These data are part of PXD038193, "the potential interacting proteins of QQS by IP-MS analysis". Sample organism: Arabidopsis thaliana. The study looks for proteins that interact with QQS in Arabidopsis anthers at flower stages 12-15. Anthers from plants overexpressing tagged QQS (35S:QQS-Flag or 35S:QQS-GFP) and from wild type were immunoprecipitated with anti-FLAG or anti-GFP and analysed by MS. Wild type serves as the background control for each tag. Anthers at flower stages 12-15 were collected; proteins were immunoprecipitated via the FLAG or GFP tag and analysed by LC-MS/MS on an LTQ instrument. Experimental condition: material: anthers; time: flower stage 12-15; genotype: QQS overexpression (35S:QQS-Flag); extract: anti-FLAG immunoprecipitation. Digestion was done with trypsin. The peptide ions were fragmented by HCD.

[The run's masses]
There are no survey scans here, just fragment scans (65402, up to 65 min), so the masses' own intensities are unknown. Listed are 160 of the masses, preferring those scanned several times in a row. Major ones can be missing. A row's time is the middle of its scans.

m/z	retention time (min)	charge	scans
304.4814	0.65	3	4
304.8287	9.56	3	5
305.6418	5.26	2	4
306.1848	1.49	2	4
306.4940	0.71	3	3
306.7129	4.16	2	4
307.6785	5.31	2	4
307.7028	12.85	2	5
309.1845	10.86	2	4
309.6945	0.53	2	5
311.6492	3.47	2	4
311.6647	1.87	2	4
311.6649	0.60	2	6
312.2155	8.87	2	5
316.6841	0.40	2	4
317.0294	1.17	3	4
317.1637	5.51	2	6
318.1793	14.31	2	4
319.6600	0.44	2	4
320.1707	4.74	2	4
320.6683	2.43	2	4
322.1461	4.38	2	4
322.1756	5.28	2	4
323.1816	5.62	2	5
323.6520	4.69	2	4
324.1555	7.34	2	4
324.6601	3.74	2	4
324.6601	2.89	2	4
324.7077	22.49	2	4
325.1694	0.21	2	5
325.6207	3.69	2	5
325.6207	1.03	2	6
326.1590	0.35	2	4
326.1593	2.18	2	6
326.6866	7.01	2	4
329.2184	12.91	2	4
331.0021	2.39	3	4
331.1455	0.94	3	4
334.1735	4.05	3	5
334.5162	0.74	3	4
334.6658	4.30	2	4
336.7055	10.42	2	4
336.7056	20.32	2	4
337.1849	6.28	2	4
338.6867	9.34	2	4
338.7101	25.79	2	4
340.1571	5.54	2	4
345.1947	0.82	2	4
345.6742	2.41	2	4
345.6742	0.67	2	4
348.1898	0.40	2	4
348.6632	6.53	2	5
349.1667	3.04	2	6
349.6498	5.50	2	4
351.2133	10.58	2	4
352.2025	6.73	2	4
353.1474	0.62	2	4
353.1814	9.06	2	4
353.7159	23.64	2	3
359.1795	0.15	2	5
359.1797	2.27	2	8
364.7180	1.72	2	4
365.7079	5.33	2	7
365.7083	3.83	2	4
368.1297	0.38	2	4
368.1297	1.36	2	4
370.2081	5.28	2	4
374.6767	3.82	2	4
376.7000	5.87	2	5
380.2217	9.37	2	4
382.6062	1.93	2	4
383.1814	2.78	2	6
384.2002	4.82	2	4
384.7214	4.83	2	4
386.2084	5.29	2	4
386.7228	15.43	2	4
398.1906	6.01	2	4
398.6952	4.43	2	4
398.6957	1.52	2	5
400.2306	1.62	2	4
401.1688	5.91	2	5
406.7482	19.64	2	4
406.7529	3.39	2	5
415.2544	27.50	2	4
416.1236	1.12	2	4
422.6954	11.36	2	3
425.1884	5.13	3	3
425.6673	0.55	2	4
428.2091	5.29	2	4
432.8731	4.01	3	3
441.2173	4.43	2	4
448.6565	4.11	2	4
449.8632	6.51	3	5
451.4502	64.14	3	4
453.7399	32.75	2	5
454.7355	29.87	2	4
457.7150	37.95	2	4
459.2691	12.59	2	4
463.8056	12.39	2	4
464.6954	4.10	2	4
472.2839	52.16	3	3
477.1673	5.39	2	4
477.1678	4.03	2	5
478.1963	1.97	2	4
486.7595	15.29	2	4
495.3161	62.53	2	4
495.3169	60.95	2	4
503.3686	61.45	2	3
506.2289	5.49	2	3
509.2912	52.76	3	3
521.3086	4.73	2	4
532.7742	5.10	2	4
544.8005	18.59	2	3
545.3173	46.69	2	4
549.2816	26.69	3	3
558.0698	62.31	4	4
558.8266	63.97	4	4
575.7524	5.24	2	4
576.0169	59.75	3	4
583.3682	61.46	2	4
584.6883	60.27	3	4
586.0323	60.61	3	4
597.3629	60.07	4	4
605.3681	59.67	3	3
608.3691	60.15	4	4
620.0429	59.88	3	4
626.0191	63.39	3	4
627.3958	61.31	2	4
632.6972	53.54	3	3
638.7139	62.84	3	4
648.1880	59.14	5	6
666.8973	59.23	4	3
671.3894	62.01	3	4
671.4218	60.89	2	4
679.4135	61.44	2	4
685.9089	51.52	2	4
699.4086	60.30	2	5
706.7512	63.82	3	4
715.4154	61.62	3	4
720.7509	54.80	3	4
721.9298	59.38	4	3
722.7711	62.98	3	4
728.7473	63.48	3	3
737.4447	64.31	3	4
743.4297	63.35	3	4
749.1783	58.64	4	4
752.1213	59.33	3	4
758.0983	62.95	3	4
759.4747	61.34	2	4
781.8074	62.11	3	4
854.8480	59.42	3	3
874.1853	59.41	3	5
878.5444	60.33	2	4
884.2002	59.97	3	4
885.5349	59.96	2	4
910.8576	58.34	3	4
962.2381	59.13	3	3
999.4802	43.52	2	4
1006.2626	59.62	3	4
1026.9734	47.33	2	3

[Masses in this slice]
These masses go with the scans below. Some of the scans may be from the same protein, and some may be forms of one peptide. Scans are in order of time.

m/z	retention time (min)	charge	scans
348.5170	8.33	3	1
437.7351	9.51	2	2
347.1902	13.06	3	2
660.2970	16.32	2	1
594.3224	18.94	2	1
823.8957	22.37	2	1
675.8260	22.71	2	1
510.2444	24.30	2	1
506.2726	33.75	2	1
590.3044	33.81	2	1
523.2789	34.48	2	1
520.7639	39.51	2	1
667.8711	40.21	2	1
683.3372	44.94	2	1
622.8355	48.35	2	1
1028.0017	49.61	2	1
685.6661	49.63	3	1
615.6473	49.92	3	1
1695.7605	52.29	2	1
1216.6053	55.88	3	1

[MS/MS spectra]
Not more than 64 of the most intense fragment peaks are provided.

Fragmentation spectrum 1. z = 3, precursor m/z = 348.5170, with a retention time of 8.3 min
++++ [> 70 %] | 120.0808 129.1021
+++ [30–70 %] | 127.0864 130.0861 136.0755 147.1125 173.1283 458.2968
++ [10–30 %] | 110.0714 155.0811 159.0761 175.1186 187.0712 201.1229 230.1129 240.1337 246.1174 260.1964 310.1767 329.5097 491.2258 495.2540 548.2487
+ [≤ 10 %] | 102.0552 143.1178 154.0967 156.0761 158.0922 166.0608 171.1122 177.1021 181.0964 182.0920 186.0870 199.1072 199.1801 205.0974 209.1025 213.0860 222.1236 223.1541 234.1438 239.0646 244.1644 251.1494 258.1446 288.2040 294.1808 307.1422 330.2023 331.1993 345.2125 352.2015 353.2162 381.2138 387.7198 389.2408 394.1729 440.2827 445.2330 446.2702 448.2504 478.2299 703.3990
What each peak is: 147.11: y1 | 389.24: y3 | 703.40: y6 | 352.20: y6^2+ | 387.72: y7^2+ | 445.23: y8^2+ | 329.51: y9^3+ | 155.08: b2 | 129.10: y1-H2O | 130.09: y1-NH3 | 258.14: y2-H2O | 394.17: b5-H2O | 127.09: a2 | 102.06: Imm-E
Candidate: GPDAADKLEK
Assignment confidence: confident, 99%
Other candidates: none in contention

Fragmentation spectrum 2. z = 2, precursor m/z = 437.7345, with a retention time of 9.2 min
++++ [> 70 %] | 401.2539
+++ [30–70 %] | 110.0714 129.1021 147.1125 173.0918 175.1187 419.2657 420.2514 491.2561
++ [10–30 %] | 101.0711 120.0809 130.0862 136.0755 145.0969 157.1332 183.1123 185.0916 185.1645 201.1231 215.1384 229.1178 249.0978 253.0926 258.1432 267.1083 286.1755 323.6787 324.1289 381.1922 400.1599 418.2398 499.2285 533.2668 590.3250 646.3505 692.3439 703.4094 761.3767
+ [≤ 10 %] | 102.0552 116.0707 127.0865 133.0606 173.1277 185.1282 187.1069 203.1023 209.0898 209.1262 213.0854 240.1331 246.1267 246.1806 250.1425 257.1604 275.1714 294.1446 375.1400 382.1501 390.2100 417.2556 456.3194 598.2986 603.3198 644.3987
What each peak is: 175.12: y1 | 418.24: y3 | 533.27: y4 | 646.35: y5 | 323.68: y5^2+ | 761.38: y6 | 381.19: y6^2+ | 229.12: b2 | 201.12: a2
Candidate: LDLDKDR
Assignment confidence: probable, 85%
Other candidates: LDLRDDK, unlikely, 10%

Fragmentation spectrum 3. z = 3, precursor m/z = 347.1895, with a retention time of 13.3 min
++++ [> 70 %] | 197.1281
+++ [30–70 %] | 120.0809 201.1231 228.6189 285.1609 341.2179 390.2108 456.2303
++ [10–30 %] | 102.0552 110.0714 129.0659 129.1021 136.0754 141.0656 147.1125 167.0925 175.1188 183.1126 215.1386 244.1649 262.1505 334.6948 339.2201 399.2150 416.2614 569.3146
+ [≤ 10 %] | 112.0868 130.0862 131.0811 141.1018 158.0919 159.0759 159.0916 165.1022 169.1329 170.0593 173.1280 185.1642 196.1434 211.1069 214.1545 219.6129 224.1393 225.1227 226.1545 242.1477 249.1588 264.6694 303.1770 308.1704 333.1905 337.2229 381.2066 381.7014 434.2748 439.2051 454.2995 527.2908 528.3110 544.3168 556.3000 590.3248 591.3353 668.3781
What each peak is: 175.12: y1 | 262.15: y2 | 456.23: y3 | 228.62: y3^2+ | 569.31: y4 | 285.16: y4^2+ | 668.38: y5 | 334.69: y5^2+ | 399.22: y6^2+ | 158.09: y1-NH3 | 439.21: y3-NH3 | 219.61: y3-H2O^2+ | 390.21: y6-H2O^2+ | 225.12: b2-H2O | 102.06: a1 | 215.14: a2 | 308.17: internal IH[Carbamidomethyl] | 110.07: Imm-H | 112.09: Imm-R-NH3
Candidate: ELEVIH[Carbamidomethyl]SR
Assignment confidence: probable, 90%
Other candidates: none in contention

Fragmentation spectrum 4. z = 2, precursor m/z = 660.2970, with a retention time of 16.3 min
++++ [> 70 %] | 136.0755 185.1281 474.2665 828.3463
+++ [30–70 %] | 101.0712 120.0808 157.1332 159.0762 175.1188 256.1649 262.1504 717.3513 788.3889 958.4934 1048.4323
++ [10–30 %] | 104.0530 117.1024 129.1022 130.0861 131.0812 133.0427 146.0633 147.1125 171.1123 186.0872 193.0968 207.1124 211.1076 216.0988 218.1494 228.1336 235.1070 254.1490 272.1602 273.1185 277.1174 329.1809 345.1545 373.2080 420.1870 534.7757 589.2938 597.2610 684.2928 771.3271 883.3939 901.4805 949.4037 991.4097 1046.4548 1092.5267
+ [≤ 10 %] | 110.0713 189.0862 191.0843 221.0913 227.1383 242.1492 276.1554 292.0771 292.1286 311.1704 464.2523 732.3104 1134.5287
What each peak is: 175.12: y1 | 262.15: y2 | 597.26: y5 | 684.29: y6 | 771.33: y7 | 828.35: y8 | 991.41: y9 | 1048.43: y10 | 159.08: b2 | 272.16: b3 | 329.18: b4 | 254.15: b3-H2O | 311.17: b4-H2O | 131.08: a2 | 242.15: internal ALG | 136.08: Imm-Y
Candidate: SALGYGSSGYDSR
Assignment confidence: confident, 99%
Other candidates: none in contention
Probably mixed in: FSQGLAQDPTTR [z=2] - 235.11: b2 | 420.19: b4 | 474.27: y4 | 589.29: y5 | 717.35: y6 | 788.39: y7 | 958.49: y9

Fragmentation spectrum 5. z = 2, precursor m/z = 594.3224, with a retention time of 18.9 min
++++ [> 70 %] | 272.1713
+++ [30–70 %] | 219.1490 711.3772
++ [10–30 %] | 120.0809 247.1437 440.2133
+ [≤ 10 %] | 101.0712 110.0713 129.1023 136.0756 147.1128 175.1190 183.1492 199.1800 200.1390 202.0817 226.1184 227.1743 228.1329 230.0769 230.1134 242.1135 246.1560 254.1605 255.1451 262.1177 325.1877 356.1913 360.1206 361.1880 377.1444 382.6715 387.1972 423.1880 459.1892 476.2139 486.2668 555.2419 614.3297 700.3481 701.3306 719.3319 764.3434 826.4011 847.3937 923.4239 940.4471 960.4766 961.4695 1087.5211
What each peak is: 175.12: y1 | 246.16: y2 | 961.47: y10 | 227.17: b2 | 199.18: a2 | 101.07: Imm-Q
Candidate: LLTGGSLQGDAR
Assignment confidence: probable, 90%
Other candidates: none in contention
Probably mixed in: VFNDPQVDPR [z=2] - 247.14: b2 | 272.17: y2 | 361.19: b3 | 387.20: y3 | 476.21: b4 | 486.27: y4 | 614.33: y5 | 711.38: y6 | 826.40: y7 | 940.45: y8 | 1087.52: y9

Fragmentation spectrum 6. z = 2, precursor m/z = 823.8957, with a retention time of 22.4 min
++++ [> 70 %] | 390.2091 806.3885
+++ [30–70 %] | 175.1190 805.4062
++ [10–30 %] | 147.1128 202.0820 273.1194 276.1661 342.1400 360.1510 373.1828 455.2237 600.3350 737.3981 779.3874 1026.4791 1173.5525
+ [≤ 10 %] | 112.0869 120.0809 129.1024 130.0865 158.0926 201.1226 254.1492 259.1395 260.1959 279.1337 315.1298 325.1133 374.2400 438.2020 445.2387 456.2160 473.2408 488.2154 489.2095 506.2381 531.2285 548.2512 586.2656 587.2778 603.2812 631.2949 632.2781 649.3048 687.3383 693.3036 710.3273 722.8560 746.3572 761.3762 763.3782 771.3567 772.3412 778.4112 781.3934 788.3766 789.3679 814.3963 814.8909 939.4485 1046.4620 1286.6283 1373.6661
What each peak is: no assignments
Candidate: no confident match

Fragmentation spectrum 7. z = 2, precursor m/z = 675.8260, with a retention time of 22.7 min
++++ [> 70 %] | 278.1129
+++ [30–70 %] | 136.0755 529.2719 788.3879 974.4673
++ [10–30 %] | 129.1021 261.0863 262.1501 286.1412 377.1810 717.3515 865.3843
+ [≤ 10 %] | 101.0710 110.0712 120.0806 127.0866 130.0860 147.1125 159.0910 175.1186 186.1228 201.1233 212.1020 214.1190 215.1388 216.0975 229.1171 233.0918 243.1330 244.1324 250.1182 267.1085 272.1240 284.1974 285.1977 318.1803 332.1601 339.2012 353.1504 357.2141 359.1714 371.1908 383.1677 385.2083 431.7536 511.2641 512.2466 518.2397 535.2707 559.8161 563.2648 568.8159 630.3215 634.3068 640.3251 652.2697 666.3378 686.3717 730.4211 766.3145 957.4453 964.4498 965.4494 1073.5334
What each peak is: 147.11: y1 | 318.18: y3 | 529.27: y5 | 630.32: y6 | 717.35: y7 | 788.39: y8 | 974.47: y9 | 1073.53: y10 | 278.11: b2 | 377.18: b3 | 563.26: b4 | 129.10: y1-H2O | 130.09: y1-NH3 | 512.25: y5-NH3 | 957.45: y9-NH3 | 261.09: b2-NH3 | 359.17: b3-H2O | 250.12: a2 | 186.12: internal NV-CO | 212.10: internal PN | 214.12: internal NV | 383.17: internal PNGN | 136.08: Imm-Y | 159.09: Imm-W
Candidate: YNVWASTPNGNK
Assignment confidence: confident, 99%
Other candidates: none in contention
Probably mixed in: LDGVVVNGSMDSR [z=2] - 175.12: y1 | 229.12: b2 | 262.15: y2 | 286.14: b3 | 385.21: b4 | 652.27: y6 | 766.31: y7 | 865.38: y8 | 964.45: y9

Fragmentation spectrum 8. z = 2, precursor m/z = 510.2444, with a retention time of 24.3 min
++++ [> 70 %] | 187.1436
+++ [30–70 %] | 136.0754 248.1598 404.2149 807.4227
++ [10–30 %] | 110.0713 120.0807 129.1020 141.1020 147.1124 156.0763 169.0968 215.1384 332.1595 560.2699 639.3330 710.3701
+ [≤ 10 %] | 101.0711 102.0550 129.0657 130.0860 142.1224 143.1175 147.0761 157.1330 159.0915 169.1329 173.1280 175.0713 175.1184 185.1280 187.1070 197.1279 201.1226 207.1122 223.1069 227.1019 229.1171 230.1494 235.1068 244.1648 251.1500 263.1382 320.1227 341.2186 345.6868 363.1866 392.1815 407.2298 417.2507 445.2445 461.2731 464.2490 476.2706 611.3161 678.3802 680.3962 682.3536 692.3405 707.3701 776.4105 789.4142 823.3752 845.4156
What each peak is: 147.11: y1 | 407.23: y3 | 464.25: y4 | 611.32: y5 | 682.35: y6 | 845.42: y7 | 175.07: b2 | 129.10: y1-H2O | 130.09: y1-NH3 | 320.12: b3-H2O | 147.08: a2 | 120.08: Imm-F | 136.08: Imm-Y
Candidate: SSYAFGPYK
Assignment confidence: probable, 95%
Other candidates: none in contention

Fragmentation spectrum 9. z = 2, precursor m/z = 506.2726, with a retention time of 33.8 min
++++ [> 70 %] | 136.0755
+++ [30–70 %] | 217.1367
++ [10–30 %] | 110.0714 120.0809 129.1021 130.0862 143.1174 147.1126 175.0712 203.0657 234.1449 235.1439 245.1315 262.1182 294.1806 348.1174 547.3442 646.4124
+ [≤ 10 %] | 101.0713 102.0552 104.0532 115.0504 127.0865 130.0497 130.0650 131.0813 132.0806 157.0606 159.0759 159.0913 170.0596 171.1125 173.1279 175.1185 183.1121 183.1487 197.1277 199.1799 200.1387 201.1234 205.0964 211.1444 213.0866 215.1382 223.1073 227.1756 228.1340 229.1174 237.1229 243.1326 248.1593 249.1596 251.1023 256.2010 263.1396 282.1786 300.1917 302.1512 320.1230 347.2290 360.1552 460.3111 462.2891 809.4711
What each peak is: 147.11: y1 | 234.14: y2 | 347.23: y3 | 460.31: y4 | 547.34: y5 | 646.41: y6 | 809.47: y7 | 203.07: b2 | 129.10: y1-H2O | 130.09: y1-NH3 | 348.12: b3-H2O | 175.07: a2 | 282.18: internal VSL-H2O | 300.19: internal VSL | 136.08: Imm-Y
Candidate: DSYVSLLSK
Assignment confidence: confident, 99%
Other candidates: none in contention

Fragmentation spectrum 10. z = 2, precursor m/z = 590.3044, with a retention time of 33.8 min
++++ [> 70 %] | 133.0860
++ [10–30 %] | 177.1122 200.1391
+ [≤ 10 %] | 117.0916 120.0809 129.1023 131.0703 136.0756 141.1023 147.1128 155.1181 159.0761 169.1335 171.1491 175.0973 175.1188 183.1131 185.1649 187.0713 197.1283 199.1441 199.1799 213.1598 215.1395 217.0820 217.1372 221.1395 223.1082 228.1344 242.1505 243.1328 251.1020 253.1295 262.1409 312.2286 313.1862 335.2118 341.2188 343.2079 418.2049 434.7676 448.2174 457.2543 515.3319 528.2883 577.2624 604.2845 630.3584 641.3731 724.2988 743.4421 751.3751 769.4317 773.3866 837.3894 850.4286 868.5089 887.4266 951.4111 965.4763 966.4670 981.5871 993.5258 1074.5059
What each peak is: 175.12: y1 | 515.33: y4 | 630.36: y5 | 743.44: y6 | 993.53: y8 | 187.07: b2 | 159.08: a2 | 136.08: Imm-Y
Candidate: GESYLDVIQR
Assignment confidence: probable, 90%
Other candidates: none in contention

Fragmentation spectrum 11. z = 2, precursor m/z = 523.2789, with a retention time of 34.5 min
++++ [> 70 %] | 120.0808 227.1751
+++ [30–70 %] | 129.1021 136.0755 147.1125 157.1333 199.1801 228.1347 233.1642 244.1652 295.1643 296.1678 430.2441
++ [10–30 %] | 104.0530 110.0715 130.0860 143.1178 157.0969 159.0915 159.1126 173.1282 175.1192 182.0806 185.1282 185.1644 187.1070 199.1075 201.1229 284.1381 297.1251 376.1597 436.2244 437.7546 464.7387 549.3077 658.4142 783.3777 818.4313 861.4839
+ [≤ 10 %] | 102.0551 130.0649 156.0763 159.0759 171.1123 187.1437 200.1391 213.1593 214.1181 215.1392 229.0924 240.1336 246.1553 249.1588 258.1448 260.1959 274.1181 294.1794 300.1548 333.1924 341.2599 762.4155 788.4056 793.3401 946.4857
What each peak is: 147.11: y1 | 333.19: y2 | 430.24: y3 | 788.41: y7 | 946.49: y9 | 157.10: b2 | 258.14: b3 | 130.09: y1-NH3 | 436.22: y8-H2O^2+ | 464.74: y9-H2O^2+ | 240.13: b3-H2O | 129.10: a2 | 104.05: Imm-M | 159.09: Imm-W
Candidate: VGTGGMIPWK
Assignment confidence: confident, 99%
Other candidates: none in contention

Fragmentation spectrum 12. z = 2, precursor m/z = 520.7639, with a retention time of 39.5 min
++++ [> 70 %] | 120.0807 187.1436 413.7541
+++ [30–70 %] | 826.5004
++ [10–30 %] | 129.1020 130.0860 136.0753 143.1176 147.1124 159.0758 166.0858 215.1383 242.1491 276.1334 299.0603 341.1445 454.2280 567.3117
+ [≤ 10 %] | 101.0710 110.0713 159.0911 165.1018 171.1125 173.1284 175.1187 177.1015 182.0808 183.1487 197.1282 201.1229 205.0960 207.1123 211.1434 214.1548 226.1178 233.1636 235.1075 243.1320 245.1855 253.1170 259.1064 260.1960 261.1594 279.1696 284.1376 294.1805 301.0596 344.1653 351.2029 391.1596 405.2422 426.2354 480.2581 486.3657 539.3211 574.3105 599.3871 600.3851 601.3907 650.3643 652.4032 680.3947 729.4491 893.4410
What each peak is: 147.11: y1 | 294.18: y2 | 480.26: y3 | 650.36: y5 | 893.44: y7 | 205.10: b2 | 391.16: b3 | 129.10: y1-H2O | 130.09: y1-NH3 | 177.10: a2 | 120.08: Imm-F | 159.09: Imm-W
Candidate: FGE[Carbamidomethyl]AVWFK
Assignment confidence: likely, 75%
Other candidates: another sequence or form, unlikely, 25%

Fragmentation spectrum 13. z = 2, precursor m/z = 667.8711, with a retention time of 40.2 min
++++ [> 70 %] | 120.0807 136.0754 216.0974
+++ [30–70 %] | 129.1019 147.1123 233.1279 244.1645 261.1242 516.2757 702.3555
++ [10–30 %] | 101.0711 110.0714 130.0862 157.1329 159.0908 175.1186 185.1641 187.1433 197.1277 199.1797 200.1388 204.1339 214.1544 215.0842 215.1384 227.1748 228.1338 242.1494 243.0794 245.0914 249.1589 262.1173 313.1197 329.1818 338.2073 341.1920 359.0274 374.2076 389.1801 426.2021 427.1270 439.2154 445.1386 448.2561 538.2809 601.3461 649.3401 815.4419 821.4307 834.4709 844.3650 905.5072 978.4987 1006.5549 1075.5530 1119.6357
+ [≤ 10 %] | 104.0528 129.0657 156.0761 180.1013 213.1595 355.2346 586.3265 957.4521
What each peak is: 147.11: y1 | 244.16: y2 | 448.26: y4 | 834.47: y8 | 905.51: y9 | 1006.55: y10 | 1119.64: y11 | 216.10: b2 | 329.18: b3 | 129.10: y1-H2O | 130.09: y1-NH3 | 374.21: y3-NH3 | 120.08: Imm-F
Candidate: TNLTASSIVGFPK
Assignment confidence: confident, 99%
Other candidates: none in contention
Probably mixed in: FNPYLWPSGQK [z=2] - 262.12: b2 | 516.28: y5 | 702.36: y6 | 815.44: y7 | 978.50: y8 | 1075.55: y9

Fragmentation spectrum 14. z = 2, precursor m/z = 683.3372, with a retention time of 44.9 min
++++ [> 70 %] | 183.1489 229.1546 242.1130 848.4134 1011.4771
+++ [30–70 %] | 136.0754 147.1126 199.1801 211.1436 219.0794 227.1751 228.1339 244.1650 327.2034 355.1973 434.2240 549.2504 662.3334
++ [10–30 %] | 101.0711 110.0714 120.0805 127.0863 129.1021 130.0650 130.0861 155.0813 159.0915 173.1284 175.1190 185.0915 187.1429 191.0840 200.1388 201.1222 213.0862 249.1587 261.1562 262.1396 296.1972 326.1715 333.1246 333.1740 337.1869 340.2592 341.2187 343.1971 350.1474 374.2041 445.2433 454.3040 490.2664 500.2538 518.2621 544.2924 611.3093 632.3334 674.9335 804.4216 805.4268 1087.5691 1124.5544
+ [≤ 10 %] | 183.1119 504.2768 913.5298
What each peak is: 147.11: y1 | 262.14: y2 | 333.17: y3 | 434.22: y4 | 549.25: y5 | 662.33: y6 | 848.41: y7 | 1011.48: y8 | 1124.55: y9 | 611.31: y10^2+ | 242.11: b3 | 355.20: b4 | 518.26: b5 | 129.10: y1-H2O | 130.09: y1-NH3 | 337.19: b4-H2O | 500.25: b5-H2O | 327.20: a4 | 490.27: a5 | 374.20: internal PLY | 136.08: Imm-Y | 159.09: Imm-W
Candidate: SGPLYWIDTADK
Assignment confidence: confident, 99%
Other candidates: none in contention

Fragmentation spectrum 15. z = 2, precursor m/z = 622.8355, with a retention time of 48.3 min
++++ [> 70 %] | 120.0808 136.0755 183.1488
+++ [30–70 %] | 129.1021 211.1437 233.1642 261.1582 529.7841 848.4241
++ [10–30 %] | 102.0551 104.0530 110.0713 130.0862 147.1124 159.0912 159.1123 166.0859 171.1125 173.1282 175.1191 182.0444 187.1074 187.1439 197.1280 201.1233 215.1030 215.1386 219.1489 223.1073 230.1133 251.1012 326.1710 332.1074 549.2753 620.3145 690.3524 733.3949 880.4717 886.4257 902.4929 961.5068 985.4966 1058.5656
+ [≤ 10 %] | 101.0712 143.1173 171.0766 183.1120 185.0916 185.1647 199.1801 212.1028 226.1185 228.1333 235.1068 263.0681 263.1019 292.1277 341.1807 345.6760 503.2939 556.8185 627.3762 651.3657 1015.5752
What each peak is: 175.12: y1 | 549.28: y4 | 620.31: y5 | 733.39: y6 | 848.42: y7 | 961.51: y8 | 1058.57: y9 | 529.78: y9^2+ | 187.11: b2 | 159.11: a2 | 326.17: internal PID | 159.09: Imm-W
Candidate: VSPIDLATSWR
Assignment confidence: confident, 99%
Other candidates: none in contention

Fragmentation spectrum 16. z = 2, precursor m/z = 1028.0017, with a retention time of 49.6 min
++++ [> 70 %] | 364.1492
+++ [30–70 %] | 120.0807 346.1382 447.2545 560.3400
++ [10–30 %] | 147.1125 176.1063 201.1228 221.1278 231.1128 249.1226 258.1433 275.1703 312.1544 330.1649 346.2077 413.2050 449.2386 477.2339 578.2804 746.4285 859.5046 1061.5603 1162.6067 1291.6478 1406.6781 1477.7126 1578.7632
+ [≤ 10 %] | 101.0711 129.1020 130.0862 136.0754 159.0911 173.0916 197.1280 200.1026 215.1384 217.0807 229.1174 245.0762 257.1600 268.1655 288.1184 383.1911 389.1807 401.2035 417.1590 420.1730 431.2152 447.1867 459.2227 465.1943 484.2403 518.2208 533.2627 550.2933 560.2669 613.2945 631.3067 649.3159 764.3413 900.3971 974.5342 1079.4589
What each peak is: 147.11: y1 | 275.17: y2 | 346.21: y3 | 447.25: y4 | 560.34: y5 | 859.50: y7 | 974.53: y8 | 1061.56: y9 | 1162.61: y10 | 1291.65: y11 | 1406.68: y12 | 1477.71: y13 | 1578.76: y14 | 249.12: b2 | 364.15: b3 | 477.23: b4 | 578.28: b5 | 649.32: b6 | 764.34: b7 | 129.10: y1-H2O | 130.09: y1-NH3 | 257.16: y2-H2O | 258.14: y2-NH3 | 231.11: b2-H2O | 346.14: b3-H2O | 459.22: b4-H2O | 560.27: b5-H2O | 631.31: b6-H2O | 221.13: a2 | 449.24: a4 | 173.09: internal TA | 197.13: internal LT-H2O | 200.10: internal AQ | 201.12: internal DL-CO | 215.14: internal LT | 217.08: internal TD | 229.12: internal DL | 245.08: internal DE | 288.12: internal TAD | 312.15: internal TDL-H2O | 330.16: internal TDL | 401.20: internal DLTA | 417.16: internal TADE | 431.22: internal TDLT | 101.07: Imm-Q | 120.08: Imm-F | 159.09: Imm-W
Candidate: FTDLTADETSDLWLTAQK
Assignment confidence: confident, 99%
Other candidates: none in contention

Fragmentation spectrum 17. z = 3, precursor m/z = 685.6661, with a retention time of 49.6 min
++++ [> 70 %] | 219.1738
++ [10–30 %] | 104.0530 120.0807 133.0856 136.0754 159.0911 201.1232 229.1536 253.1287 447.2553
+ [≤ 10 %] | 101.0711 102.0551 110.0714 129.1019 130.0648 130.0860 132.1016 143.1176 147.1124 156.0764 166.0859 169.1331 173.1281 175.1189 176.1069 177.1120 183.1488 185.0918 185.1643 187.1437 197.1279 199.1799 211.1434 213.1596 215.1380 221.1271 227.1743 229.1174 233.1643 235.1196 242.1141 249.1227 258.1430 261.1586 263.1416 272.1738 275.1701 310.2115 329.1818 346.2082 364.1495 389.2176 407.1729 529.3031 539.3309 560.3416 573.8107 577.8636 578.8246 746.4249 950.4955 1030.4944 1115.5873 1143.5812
Same neutral mass as scan 16, at another charge and at about the same time. Shared peaks include that scan's b2, b3, y1, y2, y3, y4 and y5.
What each peak is: 147.11: y1 | 275.17: y2 | 346.21: y3 | 447.26: y4 | 560.34: y5 | 746.42: y6 | 249.12: b2 | 364.15: b3 | 129.10: y1-H2O | 130.09: y1-NH3 | 258.14: y2-NH3 | 329.18: y3-NH3 | 221.13: a2 | 101.07: Imm-Q | 102.06: Imm-E | 120.08: Imm-F | 159.09: Imm-W
Candidate: FTDLTADETSDLWLTAQK
Assignment confidence: probable, 90%
Other candidates: none in contention

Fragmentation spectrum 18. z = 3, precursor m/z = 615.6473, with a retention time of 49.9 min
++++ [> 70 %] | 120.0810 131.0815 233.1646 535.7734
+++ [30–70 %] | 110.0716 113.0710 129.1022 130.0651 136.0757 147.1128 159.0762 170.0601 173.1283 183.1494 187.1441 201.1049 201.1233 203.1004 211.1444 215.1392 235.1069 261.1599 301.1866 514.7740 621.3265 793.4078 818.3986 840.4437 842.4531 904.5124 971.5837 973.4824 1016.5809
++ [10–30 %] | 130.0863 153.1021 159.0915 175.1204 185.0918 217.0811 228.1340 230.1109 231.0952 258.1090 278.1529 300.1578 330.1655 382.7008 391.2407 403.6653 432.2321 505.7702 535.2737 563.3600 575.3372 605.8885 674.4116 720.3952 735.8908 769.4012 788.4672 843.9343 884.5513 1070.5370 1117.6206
What each peak is: 147.11: y1 | 278.15: y2 | 391.24: y3 | 621.33: y5 | 720.40: y6 | 904.51: y8 | 735.89: y13^2+ | 793.41: y14^2+ | 843.93: y15^2+ | 159.08: b2 | 129.10: y1-H2O | 130.09: y1-NH3 | 131.08: a2 | 330.17: internal VTE | 110.07: Imm-H
Candidate: GTTDC[Carbamidomethyl]LGHVALVTELMK
Assignment confidence: confident, 99%
Other candidates: none in contention

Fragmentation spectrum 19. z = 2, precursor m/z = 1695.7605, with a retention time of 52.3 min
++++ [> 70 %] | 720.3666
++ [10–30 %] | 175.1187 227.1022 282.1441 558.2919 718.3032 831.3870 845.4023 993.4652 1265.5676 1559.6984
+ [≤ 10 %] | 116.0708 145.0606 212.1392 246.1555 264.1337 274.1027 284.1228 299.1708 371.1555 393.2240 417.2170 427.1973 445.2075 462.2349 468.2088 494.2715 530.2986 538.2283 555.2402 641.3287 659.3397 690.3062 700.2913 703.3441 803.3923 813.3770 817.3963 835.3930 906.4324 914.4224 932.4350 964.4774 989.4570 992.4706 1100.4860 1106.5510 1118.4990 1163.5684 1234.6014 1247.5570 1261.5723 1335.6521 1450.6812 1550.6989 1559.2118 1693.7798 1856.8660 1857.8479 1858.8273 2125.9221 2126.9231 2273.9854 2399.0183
What each peak is: 175.12: y1 | 246.16: y2 | 393.22: y3 | 494.27: y4 | 720.37: y6 | 835.39: y7 | 906.43: y8 | 993.47: y9 | 1106.55: y10 | 1163.57: y11 | 1234.60: y12 | 1335.65: y13 | 1450.68: y14 | 1693.78: y16 | 1559.21: y29^2+ | 145.06: b2 | 274.10: b3 | 371.16: b4 | 468.21: b5 | 555.24: b6 | 718.30: b7 | 831.39: b8 | 932.44: b9 | 989.46: b10 | 1118.50: b11 | 1265.57: b12 | 703.34: y6-NH3 | 1550.70: y29-NH3^2+ | 700.29: b7-H2O | 813.38: b8-H2O | 914.42: b9-H2O | 1100.49: b11-H2O | 1247.56: b12-H2O | 690.31: a7 | 803.39: a8 | 227.10: internal EP | 264.13: internal PPS-H2O | 282.14: internal PPS | 284.12: internal GEP | 445.21: internal PPSY | 558.29: internal PPSYL | 659.34: internal PPSYLT
Candidate: SGEPPSYLTGEFPGDYGWDTAGLSADPETFAR
Assignment confidence: confident, 99%
Other candidates: none in contention

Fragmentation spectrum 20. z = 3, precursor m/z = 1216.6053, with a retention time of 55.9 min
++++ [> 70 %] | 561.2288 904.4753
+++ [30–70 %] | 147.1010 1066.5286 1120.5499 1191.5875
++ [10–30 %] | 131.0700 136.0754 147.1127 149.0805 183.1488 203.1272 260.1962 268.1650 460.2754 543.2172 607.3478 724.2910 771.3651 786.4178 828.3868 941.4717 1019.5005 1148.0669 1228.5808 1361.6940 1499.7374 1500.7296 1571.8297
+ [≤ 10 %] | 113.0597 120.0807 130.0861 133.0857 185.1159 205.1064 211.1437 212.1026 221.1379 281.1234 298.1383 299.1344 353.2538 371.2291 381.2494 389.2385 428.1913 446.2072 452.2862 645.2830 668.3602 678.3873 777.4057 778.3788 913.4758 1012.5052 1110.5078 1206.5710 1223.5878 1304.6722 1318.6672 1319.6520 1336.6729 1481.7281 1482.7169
What each peak is: 147.11: y1 | 260.20: y2 | 389.24: y3 | 460.28: y4 | 607.35: y5 | 678.39: y6 | 904.48: y8 | 1019.50: y9 | 1120.55: y10 | 1191.59: y11 | 1304.67: y12 | 1361.69: y13 | 1571.83: y15 | 786.42: y15^2+ | 1066.53: y21^2+ | 1148.07: y22^2+ | 1318.67: y25^2+ | 130.09: y1-NH3 | 371.23: y3-H2O | 777.41: y15-H2O^2+ | 778.38: b9-H2O | 183.15: internal PL-CO | 211.14: internal PL | 212.10: internal PGG | 268.17: internal GPL | 298.14: internal PEA | 299.13: internal PGGS | 381.25: internal PLGL | 452.29: internal PLGLA | 561.23: internal PGGSFD | 645.28: internal PEAFAE | 120.08: Imm-F | 136.08: Imm-Y
Candidate: VAGDGPLGESEDLLYPGGSFDPLGLATDPEAFAELK
Assignment confidence: probable, 90%
Other candidates: none in contention

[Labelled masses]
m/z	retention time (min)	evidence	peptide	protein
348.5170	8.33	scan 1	GPDAADKLEK	GET3B
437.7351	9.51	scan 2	LDLDKDR	FHIT
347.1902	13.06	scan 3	ELEVIH[Carbamidomethyl]SR	LHCB1.1 (or a close relative)
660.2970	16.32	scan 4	SALGYGSSGYDSR	ECT2
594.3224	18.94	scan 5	LLTGGSLQGDAR	FKFBP
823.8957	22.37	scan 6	unassigned	-
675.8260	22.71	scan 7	YNVWASTPNGNK	ECT2 (or a close relative)
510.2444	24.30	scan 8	SSYAFGPYK	FHIT
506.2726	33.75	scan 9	DSYVSLLSK	At4g17830
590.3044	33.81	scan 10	GESYLDVIQR	FKFBP
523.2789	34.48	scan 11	VGTGGMIPWK	At4g17830
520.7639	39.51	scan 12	FGE[Carbamidomethyl]AVWFK (uncertain)	LHCB1.1 (or a close relative), if the peptide is right
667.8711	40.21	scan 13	TNLTASSIVGFPK	FKFBP
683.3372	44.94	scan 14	SGPLYWIDTADK	At4g17830
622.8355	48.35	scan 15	VSPIDLATSWR	FKFBP
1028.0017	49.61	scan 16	FTDLTADETSDLWLTAQK	FHIT
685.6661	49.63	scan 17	FTDLTADETSDLWLTAQK	FHIT
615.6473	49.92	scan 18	GTTDC[Carbamidomethyl]LGHVALVTELMK	At4g17830
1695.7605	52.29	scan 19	SGEPPSYLTGEFPGDYGWDTAGLSADPETFAR	a variant or close relative of LHCB1.1
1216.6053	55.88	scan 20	VAGDGPLGESEDLLYPGGSFDPLGLATDPEAFAELK	a variant or close relative of LHCB1.1

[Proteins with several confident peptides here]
- Scans 2, 8, 16 and 17: 3 peptides of Bifunctional bis(5'-adenosyl)-triphosphatase/adenylylsulfatase FHIT (FHIT, F4KEV7). These scans cover residues 26-34, 72-89 and 153-159 of its 180 residues.
- Scans 3, 19 and 20: 3 peptides of Chlorophyll a-b binding protein 2, chloroplastic (LHCB1.1, P0CJ48) or of its close relatives. Scan 12 may belong here too.
- Scans 4 and 7: 2 peptides of YTH domain-containing protein ECT2 (ECT2, Q9LJE5). These scans cover residues 333-345 and 461-472 of its 667 residues. 1 of the peptides could also come from a close relative.
- Scans 5, 10, 13 and 15: 4 peptides of 6-phosphofructo-2-kinase/fructose-2,6-bisphosphatase (FKFBP, Q9MB58). These scans cover residues 105-116, 139-149, 610-622 and 667-676 of its 744 residues.
- Scans 9, 11, 14 and 18: 4 peptides of Acetylornithine deacetylase (At4g17830, Q9C5C4). These scans cover residues 18-26, 130-146, 191-202 and 206-215 of its 440 residues.